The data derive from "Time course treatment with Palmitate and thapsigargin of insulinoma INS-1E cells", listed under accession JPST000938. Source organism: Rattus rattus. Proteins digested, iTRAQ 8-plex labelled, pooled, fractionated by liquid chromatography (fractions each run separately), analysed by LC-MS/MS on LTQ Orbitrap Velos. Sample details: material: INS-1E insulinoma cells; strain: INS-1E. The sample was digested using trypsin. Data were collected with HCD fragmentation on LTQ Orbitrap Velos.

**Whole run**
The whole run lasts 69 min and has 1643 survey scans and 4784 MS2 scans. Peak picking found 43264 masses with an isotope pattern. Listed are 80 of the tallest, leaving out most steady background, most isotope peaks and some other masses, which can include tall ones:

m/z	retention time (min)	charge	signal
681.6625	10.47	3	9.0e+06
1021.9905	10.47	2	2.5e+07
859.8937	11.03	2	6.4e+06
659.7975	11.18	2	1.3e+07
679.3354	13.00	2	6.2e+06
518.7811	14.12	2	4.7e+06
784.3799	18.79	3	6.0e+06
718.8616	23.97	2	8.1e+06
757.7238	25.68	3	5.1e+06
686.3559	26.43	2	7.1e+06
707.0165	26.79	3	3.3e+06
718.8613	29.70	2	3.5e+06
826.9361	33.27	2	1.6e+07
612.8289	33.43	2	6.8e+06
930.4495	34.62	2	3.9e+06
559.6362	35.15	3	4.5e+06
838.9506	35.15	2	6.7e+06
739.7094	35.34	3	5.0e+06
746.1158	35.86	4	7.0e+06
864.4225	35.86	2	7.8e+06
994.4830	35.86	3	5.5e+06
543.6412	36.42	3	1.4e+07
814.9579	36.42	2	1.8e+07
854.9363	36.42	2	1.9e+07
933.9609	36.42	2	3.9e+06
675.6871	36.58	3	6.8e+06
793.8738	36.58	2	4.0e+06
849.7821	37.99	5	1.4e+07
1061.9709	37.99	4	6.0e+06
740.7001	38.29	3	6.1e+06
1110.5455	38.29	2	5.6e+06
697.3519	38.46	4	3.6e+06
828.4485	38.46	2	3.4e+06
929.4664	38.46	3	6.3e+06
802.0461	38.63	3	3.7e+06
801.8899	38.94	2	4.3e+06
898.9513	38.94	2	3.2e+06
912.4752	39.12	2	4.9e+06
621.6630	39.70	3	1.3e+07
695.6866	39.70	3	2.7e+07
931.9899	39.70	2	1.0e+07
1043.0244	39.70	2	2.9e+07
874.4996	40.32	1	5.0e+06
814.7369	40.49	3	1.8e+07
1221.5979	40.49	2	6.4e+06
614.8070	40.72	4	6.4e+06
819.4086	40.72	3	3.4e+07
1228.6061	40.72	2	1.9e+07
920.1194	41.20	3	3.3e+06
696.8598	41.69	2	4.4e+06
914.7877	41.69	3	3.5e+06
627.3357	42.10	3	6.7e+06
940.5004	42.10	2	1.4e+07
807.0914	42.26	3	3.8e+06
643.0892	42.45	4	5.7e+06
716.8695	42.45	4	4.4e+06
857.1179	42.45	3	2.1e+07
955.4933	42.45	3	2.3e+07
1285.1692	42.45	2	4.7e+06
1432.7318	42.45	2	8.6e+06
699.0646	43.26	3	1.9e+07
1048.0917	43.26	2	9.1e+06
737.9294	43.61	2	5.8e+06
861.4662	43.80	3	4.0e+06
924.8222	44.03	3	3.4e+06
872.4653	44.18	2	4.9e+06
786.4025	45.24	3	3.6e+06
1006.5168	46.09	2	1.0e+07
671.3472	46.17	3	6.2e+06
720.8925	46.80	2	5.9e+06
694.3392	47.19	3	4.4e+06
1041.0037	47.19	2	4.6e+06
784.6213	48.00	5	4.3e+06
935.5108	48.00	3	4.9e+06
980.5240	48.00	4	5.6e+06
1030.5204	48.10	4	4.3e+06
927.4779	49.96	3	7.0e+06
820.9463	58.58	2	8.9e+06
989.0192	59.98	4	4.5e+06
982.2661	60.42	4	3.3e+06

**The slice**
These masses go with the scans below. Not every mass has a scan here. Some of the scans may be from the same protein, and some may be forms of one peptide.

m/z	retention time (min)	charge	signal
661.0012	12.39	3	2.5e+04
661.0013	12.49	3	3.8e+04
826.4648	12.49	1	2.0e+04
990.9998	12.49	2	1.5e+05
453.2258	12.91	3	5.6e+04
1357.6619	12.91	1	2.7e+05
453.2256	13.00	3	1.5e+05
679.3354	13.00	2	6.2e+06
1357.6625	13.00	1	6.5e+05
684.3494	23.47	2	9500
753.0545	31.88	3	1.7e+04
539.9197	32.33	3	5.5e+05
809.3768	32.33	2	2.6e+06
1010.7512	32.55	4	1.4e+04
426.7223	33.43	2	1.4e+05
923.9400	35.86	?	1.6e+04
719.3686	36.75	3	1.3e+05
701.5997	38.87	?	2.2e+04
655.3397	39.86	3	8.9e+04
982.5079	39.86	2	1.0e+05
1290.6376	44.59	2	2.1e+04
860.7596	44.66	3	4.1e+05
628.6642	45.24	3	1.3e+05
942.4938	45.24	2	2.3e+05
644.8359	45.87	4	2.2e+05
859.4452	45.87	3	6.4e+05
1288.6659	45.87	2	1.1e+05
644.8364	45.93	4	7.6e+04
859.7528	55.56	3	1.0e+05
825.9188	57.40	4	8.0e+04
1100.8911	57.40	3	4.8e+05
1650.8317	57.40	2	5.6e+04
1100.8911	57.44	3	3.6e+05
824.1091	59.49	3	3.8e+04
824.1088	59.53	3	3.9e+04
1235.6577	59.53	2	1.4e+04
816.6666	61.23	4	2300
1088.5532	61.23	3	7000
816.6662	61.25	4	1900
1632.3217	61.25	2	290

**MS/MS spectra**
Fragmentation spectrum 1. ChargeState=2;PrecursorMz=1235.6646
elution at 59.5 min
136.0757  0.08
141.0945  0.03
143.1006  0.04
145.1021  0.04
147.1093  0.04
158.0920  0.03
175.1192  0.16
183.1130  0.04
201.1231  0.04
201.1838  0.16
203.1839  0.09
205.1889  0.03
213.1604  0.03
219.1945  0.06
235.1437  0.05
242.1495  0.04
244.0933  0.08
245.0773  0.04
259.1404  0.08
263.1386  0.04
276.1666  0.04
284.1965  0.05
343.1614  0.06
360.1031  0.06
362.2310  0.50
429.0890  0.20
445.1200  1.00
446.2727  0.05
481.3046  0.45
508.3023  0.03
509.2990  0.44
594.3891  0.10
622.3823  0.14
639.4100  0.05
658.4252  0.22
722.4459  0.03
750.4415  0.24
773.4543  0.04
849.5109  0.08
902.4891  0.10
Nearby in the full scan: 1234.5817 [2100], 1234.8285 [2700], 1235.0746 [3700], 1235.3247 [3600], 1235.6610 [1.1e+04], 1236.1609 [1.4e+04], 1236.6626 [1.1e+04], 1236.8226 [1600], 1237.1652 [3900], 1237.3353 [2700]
Fragment assignments:
y1 175.1192
y2 276.1666
y4 446.2727
y6 658.4252
y7 773.4543
y8 902.4891
b1 362.2310
b2 509.2990
b3 622.3823
b4 750.4415
b5 849.5109
y1-NH3 158.0920
y2-NH3 259.1404
a2 481.3046
a3 594.3891
a4 722.4459
int. VT-H2O 183.1130
int. VT 201.1231
int. IV 213.1604
int. VY-CO 235.1437
int. IQ 242.1495
int. DQ 244.0933
int. DE 245.0773
int. VY 263.1386
int. IVA 284.1965
int. VDQ 343.1614
int. DED 360.1031
imm. Y 136.0757
Top candidate: [+304.2054]-GFIQVYVDQVDEDIVAVTR 99%
From: Glycogen debranching enzyme (Agl, A6HVA9, Rattus norvegicus)

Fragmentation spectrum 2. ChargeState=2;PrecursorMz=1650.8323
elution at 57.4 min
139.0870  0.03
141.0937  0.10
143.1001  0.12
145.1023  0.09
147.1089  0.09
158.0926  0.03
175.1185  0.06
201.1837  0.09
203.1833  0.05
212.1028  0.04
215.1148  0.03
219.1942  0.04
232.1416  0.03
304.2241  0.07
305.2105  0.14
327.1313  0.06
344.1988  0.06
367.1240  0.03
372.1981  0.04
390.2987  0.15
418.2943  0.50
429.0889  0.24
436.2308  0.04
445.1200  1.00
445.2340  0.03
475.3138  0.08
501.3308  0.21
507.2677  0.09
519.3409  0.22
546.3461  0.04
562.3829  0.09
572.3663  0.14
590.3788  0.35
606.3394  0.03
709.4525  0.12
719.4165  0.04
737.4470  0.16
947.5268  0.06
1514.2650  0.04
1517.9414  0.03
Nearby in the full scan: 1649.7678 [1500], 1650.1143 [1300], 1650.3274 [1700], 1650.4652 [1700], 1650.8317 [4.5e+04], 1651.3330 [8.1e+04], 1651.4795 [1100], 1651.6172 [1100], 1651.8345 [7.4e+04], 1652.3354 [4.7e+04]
Fragment assignments:
y1 175.1185
y2 232.1416
y4 436.2308
y5 507.2677
y6 606.3394
y7 719.4165
y9 947.5268
b1 418.2943
b2 519.3409
b3 590.3788
b4 737.4470
y1-NH3 158.0926
y2-NH3 215.1148
b2-H2O 501.3308
b3-H2O 572.3663
a1 390.2987
a3 562.3829
a4 709.4525
int. PN 212.1028
int. PND 327.1313
int. FVP 344.1988
whole tag 305.2105
Top candidate: [+304.2054]-ITAFVPNDGC[+57.0215]LNFIEENDEVLVAGFGR 90%
From: Small ribosomal subunit protein uS12 (Rps23, P62268, Rattus norvegicus)

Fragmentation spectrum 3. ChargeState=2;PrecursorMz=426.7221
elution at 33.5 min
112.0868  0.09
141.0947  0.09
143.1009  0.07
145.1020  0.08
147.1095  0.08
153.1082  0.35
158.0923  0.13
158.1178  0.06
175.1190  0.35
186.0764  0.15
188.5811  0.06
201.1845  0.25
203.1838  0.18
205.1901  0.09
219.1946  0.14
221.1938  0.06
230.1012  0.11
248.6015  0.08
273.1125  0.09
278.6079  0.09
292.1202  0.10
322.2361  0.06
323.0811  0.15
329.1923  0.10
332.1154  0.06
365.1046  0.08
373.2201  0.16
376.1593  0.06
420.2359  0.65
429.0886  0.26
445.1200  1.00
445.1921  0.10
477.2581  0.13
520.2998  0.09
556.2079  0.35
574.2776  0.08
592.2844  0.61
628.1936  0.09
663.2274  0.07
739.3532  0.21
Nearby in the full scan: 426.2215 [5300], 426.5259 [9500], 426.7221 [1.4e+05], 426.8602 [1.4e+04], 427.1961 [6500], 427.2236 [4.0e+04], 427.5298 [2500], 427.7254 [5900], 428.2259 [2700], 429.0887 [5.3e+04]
Fragment assignments: none
Top candidate: no peptide assigned

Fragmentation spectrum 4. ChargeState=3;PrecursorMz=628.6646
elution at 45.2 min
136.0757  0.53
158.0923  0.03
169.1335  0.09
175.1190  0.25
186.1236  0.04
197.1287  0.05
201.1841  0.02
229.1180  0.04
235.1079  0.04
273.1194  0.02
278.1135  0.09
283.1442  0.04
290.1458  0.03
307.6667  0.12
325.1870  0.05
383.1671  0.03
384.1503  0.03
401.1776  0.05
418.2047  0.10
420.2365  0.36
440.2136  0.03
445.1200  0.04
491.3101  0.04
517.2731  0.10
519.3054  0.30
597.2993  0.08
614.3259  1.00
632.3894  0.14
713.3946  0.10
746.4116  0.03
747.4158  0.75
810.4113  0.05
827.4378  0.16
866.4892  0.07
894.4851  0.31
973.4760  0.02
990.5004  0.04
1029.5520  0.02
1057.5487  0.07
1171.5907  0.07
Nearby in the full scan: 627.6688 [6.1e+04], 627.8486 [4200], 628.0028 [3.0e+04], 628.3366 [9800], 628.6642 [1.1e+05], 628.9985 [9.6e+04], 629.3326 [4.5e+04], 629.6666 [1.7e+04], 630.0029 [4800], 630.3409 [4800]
Fragment assignments:
y1 175.1190
y2 290.1458
y3 418.2047
y4 517.2731
y5 614.3259
y5++ 307.6667
y6 713.3946
y7 827.4378
y8 990.5004
b1 420.2365
b2 519.3054
b3 632.3894
b4 747.4158
b5 894.4851
b6 1057.5487
b7 1171.5907
y1-NH3 158.0923
y2-NH3 273.1194
y3-NH3 401.1776
y5-NH3 597.2993
y7-NH3 810.4113
y8-NH3 973.4760
a2 491.3101
a5 866.4892
a6 1029.5520
int. VP-CO 169.1335
int. VP 197.1287
int. LD 229.1180
int. YN 278.1135
int. PVQ 325.1870
int. PVQD 440.2136
imm. Y 136.0757
Top candidate: [+304.2054]-DVLDFYNVPVQDR 99%
From: Large ribosomal subunit protein mL50 (ENSRNOG00000068816, A0A8I6AF38, Rattus norvegicus)

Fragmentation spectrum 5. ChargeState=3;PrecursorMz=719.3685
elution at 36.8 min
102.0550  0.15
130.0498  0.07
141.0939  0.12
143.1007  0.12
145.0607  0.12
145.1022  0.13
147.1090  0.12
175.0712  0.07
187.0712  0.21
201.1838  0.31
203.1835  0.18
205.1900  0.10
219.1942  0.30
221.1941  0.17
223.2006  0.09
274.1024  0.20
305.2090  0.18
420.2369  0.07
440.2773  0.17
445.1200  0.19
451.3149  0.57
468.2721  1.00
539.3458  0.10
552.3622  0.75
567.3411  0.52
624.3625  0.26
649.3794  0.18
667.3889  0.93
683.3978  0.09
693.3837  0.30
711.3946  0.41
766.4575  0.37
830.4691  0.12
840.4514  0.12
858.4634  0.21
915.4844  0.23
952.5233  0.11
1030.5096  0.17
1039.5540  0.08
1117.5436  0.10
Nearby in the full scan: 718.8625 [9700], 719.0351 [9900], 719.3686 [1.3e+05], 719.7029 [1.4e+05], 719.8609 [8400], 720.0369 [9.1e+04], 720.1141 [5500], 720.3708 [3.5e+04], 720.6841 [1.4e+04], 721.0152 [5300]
Fragment assignments:
y1 451.3149
y2 552.3622
y3 667.3889
y4 766.4575
y6 952.5233
y7 1039.5540
b1 468.2721
b2 567.3411
b3 624.3625
b4 711.3946
b5 858.4634
b6 915.4844
b7 1030.5096
b8 1117.5436
y3-H2O 649.3794
b4-H2O 693.3837
b5-H2O 840.4514
a1 440.2773
a2 539.3458
a4 683.3978
a5 830.4691
int. GS 145.0607
int. SS 175.0712
int. GE 187.0712
int. SGE 274.1024
imm. E 102.0550
whole tag 305.2090
Top candidate: [+304.2054]-YVGSFGN[+0.9840]SSGEVDTK[+304.2054] 98%
From: CWF19-like protein 1 (Cwf19l1, A6JHE9, Rattus norvegicus)

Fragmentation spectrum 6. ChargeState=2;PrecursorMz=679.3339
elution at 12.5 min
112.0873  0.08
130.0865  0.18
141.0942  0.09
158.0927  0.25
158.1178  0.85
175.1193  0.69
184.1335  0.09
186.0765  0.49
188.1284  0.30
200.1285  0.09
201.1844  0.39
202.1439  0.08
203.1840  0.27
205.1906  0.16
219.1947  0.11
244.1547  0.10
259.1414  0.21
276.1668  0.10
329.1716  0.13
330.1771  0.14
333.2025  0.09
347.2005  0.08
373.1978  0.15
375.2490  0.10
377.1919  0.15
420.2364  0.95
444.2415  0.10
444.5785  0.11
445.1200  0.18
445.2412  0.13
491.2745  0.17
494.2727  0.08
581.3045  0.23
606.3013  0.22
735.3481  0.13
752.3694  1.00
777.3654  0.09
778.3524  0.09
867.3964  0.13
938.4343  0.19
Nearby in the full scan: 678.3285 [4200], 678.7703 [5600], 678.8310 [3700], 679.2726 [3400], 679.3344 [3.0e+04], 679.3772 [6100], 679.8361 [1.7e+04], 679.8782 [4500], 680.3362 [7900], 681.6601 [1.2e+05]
Fragment assignments:
y1 175.1193
y2 276.1668
y3 347.2005
y4 494.2727
y5 581.3045
y7 752.3694
y8 867.3964
y9 938.4343
b1 420.2364
b2 491.2745
b3 606.3013
b5 777.3654
y1-NH3 158.0927
y2-NH3 259.1414
y3-NH3 330.1771
y7-NH3 735.3481
imm. R-NH3 112.0873
Top candidate: [+304.2054]-DAN[+0.9840]GNSFATR 99%
From: Small ribosomal subunit protein eS4 (Rps4x, P62703, Rattus norvegicus)

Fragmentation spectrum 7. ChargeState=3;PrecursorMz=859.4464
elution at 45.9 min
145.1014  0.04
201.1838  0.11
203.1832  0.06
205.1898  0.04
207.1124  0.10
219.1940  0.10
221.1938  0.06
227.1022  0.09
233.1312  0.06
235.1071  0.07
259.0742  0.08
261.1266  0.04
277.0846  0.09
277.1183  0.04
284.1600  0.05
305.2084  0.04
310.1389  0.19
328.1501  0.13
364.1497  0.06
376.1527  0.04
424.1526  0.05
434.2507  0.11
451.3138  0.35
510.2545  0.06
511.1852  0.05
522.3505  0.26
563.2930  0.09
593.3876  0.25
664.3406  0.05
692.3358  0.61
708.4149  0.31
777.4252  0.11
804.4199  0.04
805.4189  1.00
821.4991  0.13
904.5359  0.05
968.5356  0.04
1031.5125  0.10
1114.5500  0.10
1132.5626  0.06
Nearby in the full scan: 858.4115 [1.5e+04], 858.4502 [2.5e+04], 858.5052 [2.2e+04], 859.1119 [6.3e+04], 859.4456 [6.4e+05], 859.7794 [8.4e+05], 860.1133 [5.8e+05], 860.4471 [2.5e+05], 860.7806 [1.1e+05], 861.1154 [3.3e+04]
Fragment assignments:
y1 451.3138
y2 522.3505
y3 593.3876
y4 708.4149
y5 821.4991
y6 968.5356
b1 434.2507
b2 563.2930
b3 692.3358
b4 805.4189
b6 1031.5125
b7 1132.5626
y6-CH4SO 904.5359
b7-H2O 1114.5500
a3 664.3406
a4 777.4252
int. SF-CO 207.1124
int. PE 227.1022
int. M[+15.9949]L-CO 233.1312
int. SF 235.1071
int. EM[+15.9949]-H2O 259.0742
int. M[+15.9949]L 261.1266
int. EM[+15.9949] 277.0846
int. FE 277.1183
int. PET-H2O 310.1389
int. PET 328.1501
int. SFE 364.1497
int. M[+15.9949]LD 376.1527
int. FEM[+15.9949] 424.1526
int. SFEM[+15.9949] 511.1852
whole tag 305.2084
Top candidate: [+304.2054]-EEEIPETISFEM[+15.9949]LDAAK[+304.2054] 99%
From: Protein FAM162A (Fam162a, Q4QQV3, Rattus norvegicus)

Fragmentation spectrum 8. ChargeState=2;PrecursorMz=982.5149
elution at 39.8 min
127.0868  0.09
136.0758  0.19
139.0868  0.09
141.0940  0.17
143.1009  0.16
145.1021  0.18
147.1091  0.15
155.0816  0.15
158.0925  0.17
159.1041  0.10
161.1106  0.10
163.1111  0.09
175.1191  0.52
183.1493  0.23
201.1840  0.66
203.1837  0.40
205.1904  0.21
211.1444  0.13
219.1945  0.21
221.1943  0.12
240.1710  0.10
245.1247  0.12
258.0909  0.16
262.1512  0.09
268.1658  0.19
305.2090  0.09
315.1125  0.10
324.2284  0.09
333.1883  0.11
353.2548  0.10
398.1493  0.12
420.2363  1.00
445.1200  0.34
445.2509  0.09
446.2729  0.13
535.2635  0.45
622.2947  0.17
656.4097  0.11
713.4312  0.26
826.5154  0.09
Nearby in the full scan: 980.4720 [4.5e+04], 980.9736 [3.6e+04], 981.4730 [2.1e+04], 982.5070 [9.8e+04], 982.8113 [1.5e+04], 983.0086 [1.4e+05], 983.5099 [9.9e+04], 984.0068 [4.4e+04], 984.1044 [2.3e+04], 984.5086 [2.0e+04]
Fragment assignments:
y1 175.1191
y2 262.1512
y3 333.1883
y4 446.2729
y6 656.4097
y7 713.4312
y8 826.5154
b1 420.2363
b2 535.2635
b3 622.2947
y1-NH3 158.0925
y2-NH3 245.1247
int. GP-CO 127.0868
int. GP 155.0816
int. PI-CO 183.1493
int. PI 211.1444
int. PC[+57.0215] 258.0909
int. IGP 268.1658
int. PC[+57.0215]G 315.1125
int. PIL 324.2284
whole tag 305.2090
Top candidate: [+304.2054]-N[+0.9840]DSPC[+57.0215]GTTIGPILASR 90%
From: Aspartyl aminopeptidase (Dnpep, A6JW17, Rattus norvegicus)

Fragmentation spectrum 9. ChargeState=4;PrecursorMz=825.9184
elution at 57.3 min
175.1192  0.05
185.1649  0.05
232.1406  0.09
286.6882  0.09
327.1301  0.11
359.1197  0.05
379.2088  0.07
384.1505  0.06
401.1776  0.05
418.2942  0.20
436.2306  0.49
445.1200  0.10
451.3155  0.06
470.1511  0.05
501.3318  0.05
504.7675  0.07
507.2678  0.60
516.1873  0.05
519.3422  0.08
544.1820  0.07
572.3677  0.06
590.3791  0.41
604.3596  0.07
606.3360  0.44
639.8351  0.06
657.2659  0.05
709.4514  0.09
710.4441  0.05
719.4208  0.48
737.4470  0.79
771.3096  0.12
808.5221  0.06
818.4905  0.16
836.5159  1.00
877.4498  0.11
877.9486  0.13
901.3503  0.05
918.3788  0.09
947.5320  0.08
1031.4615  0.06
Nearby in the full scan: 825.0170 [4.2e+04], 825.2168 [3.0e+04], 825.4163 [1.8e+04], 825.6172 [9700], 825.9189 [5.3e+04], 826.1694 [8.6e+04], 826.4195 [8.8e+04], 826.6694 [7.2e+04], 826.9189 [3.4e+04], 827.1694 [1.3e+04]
The same neutral mass as scan 2, at another charge and at about the same time. The peaks in common include scan 2's b4, y1, y2, y4, y5, y6, y7 and y9.
Fragment assignments:
y1 175.1192
y2 232.1406
y3 379.2088
y4 436.2306
y5 507.2678
y6 606.3360
y7 719.4208
y8 818.4905
y9 947.5320
b1 418.2942
b2 519.3422
b3 590.3791
b4 737.4470
b5 836.5159
b2-H2O 501.3318
b3-H2O 572.3677
a4 709.4514
a5 808.5221
int. PND 327.1301
int. END 359.1197
int. PNDG 384.1505
int. PNDGC[+57.0215] 544.1820
int. PNDGC[+57.0215]L 657.2659
a4 isotope 710.4441
Top candidate: [+304.2054]-ITAFVPNDGC[+57.0215]LNFIEENDEVLVAGFGR 99%
From: Small ribosomal subunit protein uS12 (Rps23, P62268, Rattus norvegicus)

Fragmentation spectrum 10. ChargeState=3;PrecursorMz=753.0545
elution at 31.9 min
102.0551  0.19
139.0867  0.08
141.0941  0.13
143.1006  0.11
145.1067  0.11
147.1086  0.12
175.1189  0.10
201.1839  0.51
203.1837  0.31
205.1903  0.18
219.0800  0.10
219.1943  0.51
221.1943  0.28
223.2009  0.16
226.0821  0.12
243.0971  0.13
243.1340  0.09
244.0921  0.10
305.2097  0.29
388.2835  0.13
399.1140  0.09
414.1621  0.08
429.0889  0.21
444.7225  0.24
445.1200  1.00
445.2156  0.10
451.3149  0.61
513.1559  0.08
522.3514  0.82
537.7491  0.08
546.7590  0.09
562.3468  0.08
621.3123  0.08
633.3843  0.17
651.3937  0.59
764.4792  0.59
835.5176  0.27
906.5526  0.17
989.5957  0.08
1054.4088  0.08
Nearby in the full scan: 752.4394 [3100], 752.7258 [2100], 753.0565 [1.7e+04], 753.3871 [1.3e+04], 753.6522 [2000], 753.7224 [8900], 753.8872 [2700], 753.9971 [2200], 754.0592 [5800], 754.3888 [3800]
Fragment assignments:
y1 451.3149
y2 522.3514
y3 651.3937
y4 764.4792
y5 835.5176
y6 906.5526
b2 243.0971
b4 414.1621
y3-H2O 633.3843
y7-CH4SO 989.5957
imm. E 102.0551
whole tag 305.2097
Top candidate: [+42.0106]-AENGDNEK[+304.2054]M[+15.9949]AALEAK[+304.2054] 99%
From: Lupus La protein homolog (Ssb, P38656, Rattus norvegicus)

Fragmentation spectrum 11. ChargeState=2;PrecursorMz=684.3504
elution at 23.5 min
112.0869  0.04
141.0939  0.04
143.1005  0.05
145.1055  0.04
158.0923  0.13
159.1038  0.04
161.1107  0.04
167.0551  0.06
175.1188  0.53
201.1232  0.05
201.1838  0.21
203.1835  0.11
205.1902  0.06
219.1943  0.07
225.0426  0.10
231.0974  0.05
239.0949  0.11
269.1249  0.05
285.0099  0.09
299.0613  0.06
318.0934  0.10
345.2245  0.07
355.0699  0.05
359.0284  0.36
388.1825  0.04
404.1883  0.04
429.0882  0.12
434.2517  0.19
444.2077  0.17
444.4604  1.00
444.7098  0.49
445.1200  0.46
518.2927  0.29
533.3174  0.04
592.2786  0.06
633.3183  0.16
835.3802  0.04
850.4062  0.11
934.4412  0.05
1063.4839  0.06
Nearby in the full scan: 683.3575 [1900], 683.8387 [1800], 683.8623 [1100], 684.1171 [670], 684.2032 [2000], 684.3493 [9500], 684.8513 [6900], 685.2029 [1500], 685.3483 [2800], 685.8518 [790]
Fragment assignments:
y1 175.1188
y4 518.2927
y5 633.3183
y7 835.3802
y8 934.4412
b1 434.2517
b2 533.3174
b5 850.4062
y1-NH3 158.0923
y3-NH3 388.1825
int. SDD 318.0934
imm. R-NH3 112.0869
Top candidate: [+304.2054]-Q[+0.9840]VSDDLTER 99%
From: Prohibitin 1 (Phb1, P67779, Rattus norvegicus)

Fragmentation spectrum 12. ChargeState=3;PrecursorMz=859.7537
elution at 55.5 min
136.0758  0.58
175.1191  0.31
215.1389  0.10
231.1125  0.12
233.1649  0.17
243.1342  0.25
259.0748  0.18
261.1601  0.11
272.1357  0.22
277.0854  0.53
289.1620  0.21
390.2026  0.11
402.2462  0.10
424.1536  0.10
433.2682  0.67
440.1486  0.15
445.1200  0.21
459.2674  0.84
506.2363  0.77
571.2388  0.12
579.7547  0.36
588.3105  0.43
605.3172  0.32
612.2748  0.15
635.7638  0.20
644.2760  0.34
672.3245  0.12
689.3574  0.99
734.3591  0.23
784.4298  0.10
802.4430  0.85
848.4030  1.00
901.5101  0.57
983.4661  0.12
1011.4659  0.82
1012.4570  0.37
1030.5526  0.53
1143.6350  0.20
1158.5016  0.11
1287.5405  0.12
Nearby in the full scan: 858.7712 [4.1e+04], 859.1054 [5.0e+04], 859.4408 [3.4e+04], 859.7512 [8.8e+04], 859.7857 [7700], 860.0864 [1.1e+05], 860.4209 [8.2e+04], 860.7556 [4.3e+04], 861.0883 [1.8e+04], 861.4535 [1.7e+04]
Fragment assignments:
y1 175.1191
y2 289.1620
y3 402.2462
y4 459.2674
y5 588.3105
y6 689.3574
y7 802.4430
y8 901.5101
y9 1030.5526
y10 1143.6350
b1 433.2682
b3 605.3172
b4 734.3591
b5 848.4030
b6 1011.4659
b7 1158.5016
b8 1287.5405
y2-NH3 272.1357
y6-NH3 672.3245
y7-H2O 784.4298
a6 983.4661
int. LT 215.1389
int. FL-CO 233.1649
int. LE 243.1342
int. M[+15.9949]E-H2O 259.0748
int. FL 261.1601
int. M[+15.9949]E 277.0854
int. EFL 390.2026
int. M[+15.9949]EF 424.1536
int. YM[+15.9949]E 440.1486
imm. Y 136.0758
b6 isotope 1012.4570
Top candidate: [+304.2054]-QGDENYM[+15.9949]EFLEVLTEGLNR 99%
From: Solute carrier family 12 member 7 (Slc12a7, Q5RK27, Rattus norvegicus)

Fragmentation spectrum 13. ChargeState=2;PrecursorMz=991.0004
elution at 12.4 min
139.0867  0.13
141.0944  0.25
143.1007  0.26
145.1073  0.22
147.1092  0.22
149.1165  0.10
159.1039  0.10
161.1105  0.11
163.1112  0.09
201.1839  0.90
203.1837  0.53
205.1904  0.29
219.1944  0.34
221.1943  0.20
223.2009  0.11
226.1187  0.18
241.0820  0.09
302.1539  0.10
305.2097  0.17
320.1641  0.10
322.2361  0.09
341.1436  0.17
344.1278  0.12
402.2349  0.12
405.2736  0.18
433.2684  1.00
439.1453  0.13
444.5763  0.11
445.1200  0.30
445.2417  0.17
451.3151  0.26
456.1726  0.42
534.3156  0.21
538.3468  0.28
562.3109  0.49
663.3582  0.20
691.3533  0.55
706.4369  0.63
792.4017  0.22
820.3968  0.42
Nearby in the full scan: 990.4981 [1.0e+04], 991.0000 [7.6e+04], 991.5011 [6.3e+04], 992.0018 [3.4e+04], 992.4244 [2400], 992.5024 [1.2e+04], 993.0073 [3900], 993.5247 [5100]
Fragment assignments:
y1 451.3151
y2 538.3468
y4 706.4369
b1 433.2684
b2 562.3109
b3 691.3533
b4 820.3968
a1 405.2736
a2 534.3156
a3 663.3582
a4 792.4017
int. PQD 341.1436
int. PQDD 456.1726
whole tag 305.2097
Top candidate: [+304.2054]-QEEEPQDDPASK[+304.2054] 99%
From: Nucleolar RNA helicase 2 (Ddx21, Q3B8Q1, Rattus norvegicus)

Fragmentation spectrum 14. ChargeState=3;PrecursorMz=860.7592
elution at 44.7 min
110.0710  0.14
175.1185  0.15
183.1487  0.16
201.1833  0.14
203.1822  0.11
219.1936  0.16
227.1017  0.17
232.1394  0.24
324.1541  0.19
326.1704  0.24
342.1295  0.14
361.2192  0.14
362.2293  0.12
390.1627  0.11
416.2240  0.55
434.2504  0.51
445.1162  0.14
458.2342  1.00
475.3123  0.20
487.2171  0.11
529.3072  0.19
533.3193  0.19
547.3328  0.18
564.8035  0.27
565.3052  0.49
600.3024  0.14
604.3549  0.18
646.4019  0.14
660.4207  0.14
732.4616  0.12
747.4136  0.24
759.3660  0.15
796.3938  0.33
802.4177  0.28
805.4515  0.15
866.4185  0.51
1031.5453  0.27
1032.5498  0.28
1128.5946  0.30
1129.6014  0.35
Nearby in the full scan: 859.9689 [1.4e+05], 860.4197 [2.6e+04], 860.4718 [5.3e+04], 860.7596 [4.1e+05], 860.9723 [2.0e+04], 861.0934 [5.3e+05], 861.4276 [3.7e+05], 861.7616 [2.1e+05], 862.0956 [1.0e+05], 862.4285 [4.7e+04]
Fragment assignments:
y1 175.1185
y4 416.2240
y5 529.3072
y7 805.4515
y9 1031.5453
y10 1128.5946
y10++ 564.8035
b1 362.2293
b2 475.3123
b3 604.3549
b5 866.4185
b5-CH4SO 802.4177
int. PPE 324.1541
int. DPI 326.1704
int. LEM[+15.9949] 390.1627
int. PPEY 487.2171
int. PPEYI 600.3024
y9 isotope 1032.5498
y10 isotope 1129.6014
Top candidate: [+304.2054]-GLEM[+15.9949]DPIDC[+57.0215]TPPEYILPGSR 99%
From: Clustered mitochondria protein homolog (Cluh, A0A0U1RRV5, Rattus norvegicus)

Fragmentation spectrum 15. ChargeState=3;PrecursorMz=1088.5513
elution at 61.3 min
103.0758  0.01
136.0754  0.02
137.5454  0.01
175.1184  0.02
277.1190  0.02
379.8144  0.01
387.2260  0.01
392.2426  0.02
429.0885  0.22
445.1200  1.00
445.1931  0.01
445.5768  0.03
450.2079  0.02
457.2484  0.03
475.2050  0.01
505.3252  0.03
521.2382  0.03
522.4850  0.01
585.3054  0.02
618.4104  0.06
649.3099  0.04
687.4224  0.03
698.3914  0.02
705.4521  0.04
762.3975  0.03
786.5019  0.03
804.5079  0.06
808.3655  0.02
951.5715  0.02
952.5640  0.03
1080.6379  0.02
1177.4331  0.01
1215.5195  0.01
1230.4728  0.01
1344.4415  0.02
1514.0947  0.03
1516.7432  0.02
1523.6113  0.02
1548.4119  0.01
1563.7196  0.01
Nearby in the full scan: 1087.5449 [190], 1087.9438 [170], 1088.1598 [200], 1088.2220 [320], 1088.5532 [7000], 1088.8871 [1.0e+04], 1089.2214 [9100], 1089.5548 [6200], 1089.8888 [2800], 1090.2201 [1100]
Fragment assignments:
y1 175.1184
y3 450.2079
y4 521.2382
y5 649.3099
y6 762.3975
b1 392.2426
b2 505.3252
b3 618.4104
b4 705.4521
b5 804.5079
b6 951.5715
b7 1080.6379
y4-CH4SO 457.2484
y5-CH4SO 585.3054
y6-CH4SO 698.3914
b4-H2O 687.4224
b5-H2O 786.5019
imm. Y 136.0754
b6 isotope 952.5640
Top candidate: [+304.2054]-SLLSVFEEDAGTLTDYTNQLLQAM[+15.9949]QR 90%
From: DCC-interacting protein 13-beta (Appl2, B4F779, Rattus norvegicus)

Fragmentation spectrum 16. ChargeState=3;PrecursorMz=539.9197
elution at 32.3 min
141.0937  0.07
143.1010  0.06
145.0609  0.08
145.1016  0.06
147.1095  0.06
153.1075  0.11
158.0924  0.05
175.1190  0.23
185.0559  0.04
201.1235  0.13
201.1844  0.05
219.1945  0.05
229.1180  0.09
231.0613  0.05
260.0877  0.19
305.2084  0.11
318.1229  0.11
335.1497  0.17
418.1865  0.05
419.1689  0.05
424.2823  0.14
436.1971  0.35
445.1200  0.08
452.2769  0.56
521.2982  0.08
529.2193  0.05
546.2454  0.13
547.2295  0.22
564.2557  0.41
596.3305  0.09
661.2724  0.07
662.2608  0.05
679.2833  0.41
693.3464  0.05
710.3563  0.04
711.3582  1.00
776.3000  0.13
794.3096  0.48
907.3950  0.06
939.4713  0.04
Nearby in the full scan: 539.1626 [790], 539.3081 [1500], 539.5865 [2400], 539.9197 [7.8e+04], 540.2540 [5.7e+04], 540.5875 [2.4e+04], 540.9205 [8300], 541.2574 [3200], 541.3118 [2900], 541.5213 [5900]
Fragment assignments:
y1 175.1190
y2 335.1497
y3 436.1971
y4 564.2557
y5 679.2833
y6 794.3096
y7 907.3950
b1 452.2769
b3 596.3305
b4 711.3582
b6 939.4713
y1-NH3 158.0924
y2-NH3 318.1229
y3-H2O 418.1865
y3-NH3 419.1689
y4-H2O 546.2454
y4-NH3 547.2295
y5-H2O 661.2724
y5-NH3 662.2608
y6-H2O 776.3000
b2-H2O 521.2982
b4-H2O 693.3464
a1 424.2823
int. SG 145.0609
int. DL-CO 201.1235
int. DL 229.1180
int. DD 231.0613
int. SGD 260.0877
whole tag 305.2084
Top candidate: [+304.2054]-FSGDLDDQTC[+57.0215]R 99%
From: Lupus La protein homolog (Ssb, P38656, Rattus norvegicus)

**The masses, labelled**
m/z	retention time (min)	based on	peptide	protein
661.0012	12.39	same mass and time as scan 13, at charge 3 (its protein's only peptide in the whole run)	[+304.2054]-QEEEPQDDPASK[+304.2054]	Ddx21 (rests on one peptide)
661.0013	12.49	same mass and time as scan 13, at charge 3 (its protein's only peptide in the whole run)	[+304.2054]-QEEEPQDDPASK[+304.2054]	Ddx21 (rests on one peptide)
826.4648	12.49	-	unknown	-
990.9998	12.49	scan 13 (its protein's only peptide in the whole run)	[+304.2054]-QEEEPQDDPASK[+304.2054]	Ddx21 (rests on one peptide)
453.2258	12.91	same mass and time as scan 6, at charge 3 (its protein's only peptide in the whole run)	[+304.2054]-DAN[+0.9840]GNSFATR	Rps4x (rests on one peptide)
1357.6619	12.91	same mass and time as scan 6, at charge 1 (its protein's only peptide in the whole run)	[+304.2054]-DAN[+0.9840]GNSFATR	Rps4x (rests on one peptide)
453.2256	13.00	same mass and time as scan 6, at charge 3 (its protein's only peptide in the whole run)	[+304.2054]-DAN[+0.9840]GNSFATR	Rps4x (rests on one peptide)
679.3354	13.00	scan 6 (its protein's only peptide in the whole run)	[+304.2054]-DAN[+0.9840]GNSFATR	Rps4x (rests on one peptide)
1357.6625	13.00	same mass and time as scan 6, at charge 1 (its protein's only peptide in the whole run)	[+304.2054]-DAN[+0.9840]GNSFATR	Rps4x (rests on one peptide)
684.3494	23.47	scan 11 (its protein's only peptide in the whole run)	[+304.2054]-Q[+0.9840]VSDDLTER	Phb1 (rests on one peptide)
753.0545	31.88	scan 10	[+42.0106]-AENGDNEK[+304.2054]M[+15.9949]AALEAK[+304.2054]	Ssb
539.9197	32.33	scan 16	[+304.2054]-FSGDLDDQTC[+57.0215]R	Ssb
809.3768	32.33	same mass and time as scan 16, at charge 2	[+304.2054]-FSGDLDDQTC[+57.0215]R	Ssb
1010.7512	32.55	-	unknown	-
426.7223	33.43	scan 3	unknown	-
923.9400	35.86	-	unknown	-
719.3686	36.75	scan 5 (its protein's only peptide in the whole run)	[+304.2054]-YVGSFGN[+0.9840]SSGEVDTK[+304.2054]	Cwf19l1 (rests on one peptide)
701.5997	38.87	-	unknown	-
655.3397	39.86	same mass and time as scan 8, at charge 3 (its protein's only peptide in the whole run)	[+304.2054]-N[+0.9840]DSPC[+57.0215]GTTIGPILASR	Dnpep (rests on one peptide)
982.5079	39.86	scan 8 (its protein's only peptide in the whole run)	[+304.2054]-N[+0.9840]DSPC[+57.0215]GTTIGPILASR	Dnpep (rests on one peptide)
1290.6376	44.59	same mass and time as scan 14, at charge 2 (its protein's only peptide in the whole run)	[+304.2054]-GLEM[+15.9949]DPIDC[+57.0215]TPPEYILPGSR	Cluh (rests on one peptide)
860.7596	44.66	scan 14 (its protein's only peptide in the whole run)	[+304.2054]-GLEM[+15.9949]DPIDC[+57.0215]TPPEYILPGSR	Cluh (rests on one peptide)
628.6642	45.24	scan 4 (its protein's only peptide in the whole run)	[+304.2054]-DVLDFYNVPVQDR	Large ribosomal subunit protein mL50 (A0A8I6AF38) (rests on one peptide)
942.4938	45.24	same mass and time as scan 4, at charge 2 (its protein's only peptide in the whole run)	[+304.2054]-DVLDFYNVPVQDR	Large ribosomal subunit protein mL50 (A0A8I6AF38) (rests on one peptide)
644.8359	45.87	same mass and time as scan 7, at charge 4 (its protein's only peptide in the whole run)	[+304.2054]-EEEIPETISFEM[+15.9949]LDAAK[+304.2054]	Fam162a (rests on one peptide)
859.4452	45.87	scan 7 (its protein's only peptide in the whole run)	[+304.2054]-EEEIPETISFEM[+15.9949]LDAAK[+304.2054]	Fam162a (rests on one peptide)
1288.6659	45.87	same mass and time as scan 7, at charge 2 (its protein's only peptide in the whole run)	[+304.2054]-EEEIPETISFEM[+15.9949]LDAAK[+304.2054]	Fam162a (rests on one peptide)
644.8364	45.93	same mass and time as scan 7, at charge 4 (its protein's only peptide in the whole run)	[+304.2054]-EEEIPETISFEM[+15.9949]LDAAK[+304.2054]	Fam162a (rests on one peptide)
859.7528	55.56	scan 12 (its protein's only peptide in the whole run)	[+304.2054]-QGDENYM[+15.9949]EFLEVLTEGLNR	Slc12a7 (rests on one peptide)
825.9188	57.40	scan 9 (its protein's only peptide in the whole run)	[+304.2054]-ITAFVPNDGC[+57.0215]LNFIEENDEVLVAGFGR	Rps23 (rests on one peptide)
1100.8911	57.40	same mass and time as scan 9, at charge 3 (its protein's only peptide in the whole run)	[+304.2054]-ITAFVPNDGC[+57.0215]LNFIEENDEVLVAGFGR	Rps23 (rests on one peptide)
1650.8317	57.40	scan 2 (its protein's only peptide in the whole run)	[+304.2054]-ITAFVPNDGC[+57.0215]LNFIEENDEVLVAGFGR	Rps23 (rests on one peptide)
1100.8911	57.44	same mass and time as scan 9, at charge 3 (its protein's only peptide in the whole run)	[+304.2054]-ITAFVPNDGC[+57.0215]LNFIEENDEVLVAGFGR	Rps23 (rests on one peptide)
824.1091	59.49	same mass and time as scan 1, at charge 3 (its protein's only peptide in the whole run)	[+304.2054]-GFIQVYVDQVDEDIVAVTR	Agl (rests on one peptide)
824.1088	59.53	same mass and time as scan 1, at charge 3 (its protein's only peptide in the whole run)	[+304.2054]-GFIQVYVDQVDEDIVAVTR	Agl (rests on one peptide)
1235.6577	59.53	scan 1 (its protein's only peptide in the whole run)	[+304.2054]-GFIQVYVDQVDEDIVAVTR	Agl (rests on one peptide)
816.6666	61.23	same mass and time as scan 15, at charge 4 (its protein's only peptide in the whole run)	[+304.2054]-SLLSVFEEDAGTLTDYTNQLLQAM[+15.9949]QR	Appl2 (rests on one peptide)
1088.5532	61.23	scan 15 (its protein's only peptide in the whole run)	[+304.2054]-SLLSVFEEDAGTLTDYTNQLLQAM[+15.9949]QR	Appl2 (rests on one peptide)
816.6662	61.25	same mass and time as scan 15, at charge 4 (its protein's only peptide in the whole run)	[+304.2054]-SLLSVFEEDAGTLTDYTNQLLQAM[+15.9949]QR	Appl2 (rests on one peptide)
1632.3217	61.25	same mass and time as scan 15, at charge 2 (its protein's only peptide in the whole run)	[+304.2054]-SLLSVFEEDAGTLTDYTNQLLQAM[+15.9949]QR	Appl2 (rests on one peptide)

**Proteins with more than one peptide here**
- Scans 10 and 16: 2 peptides of Lupus La protein homolog (Ssb, P38656, Rattus norvegicus). These scans cover residues 2-16 and 235-245 of its 415 residues.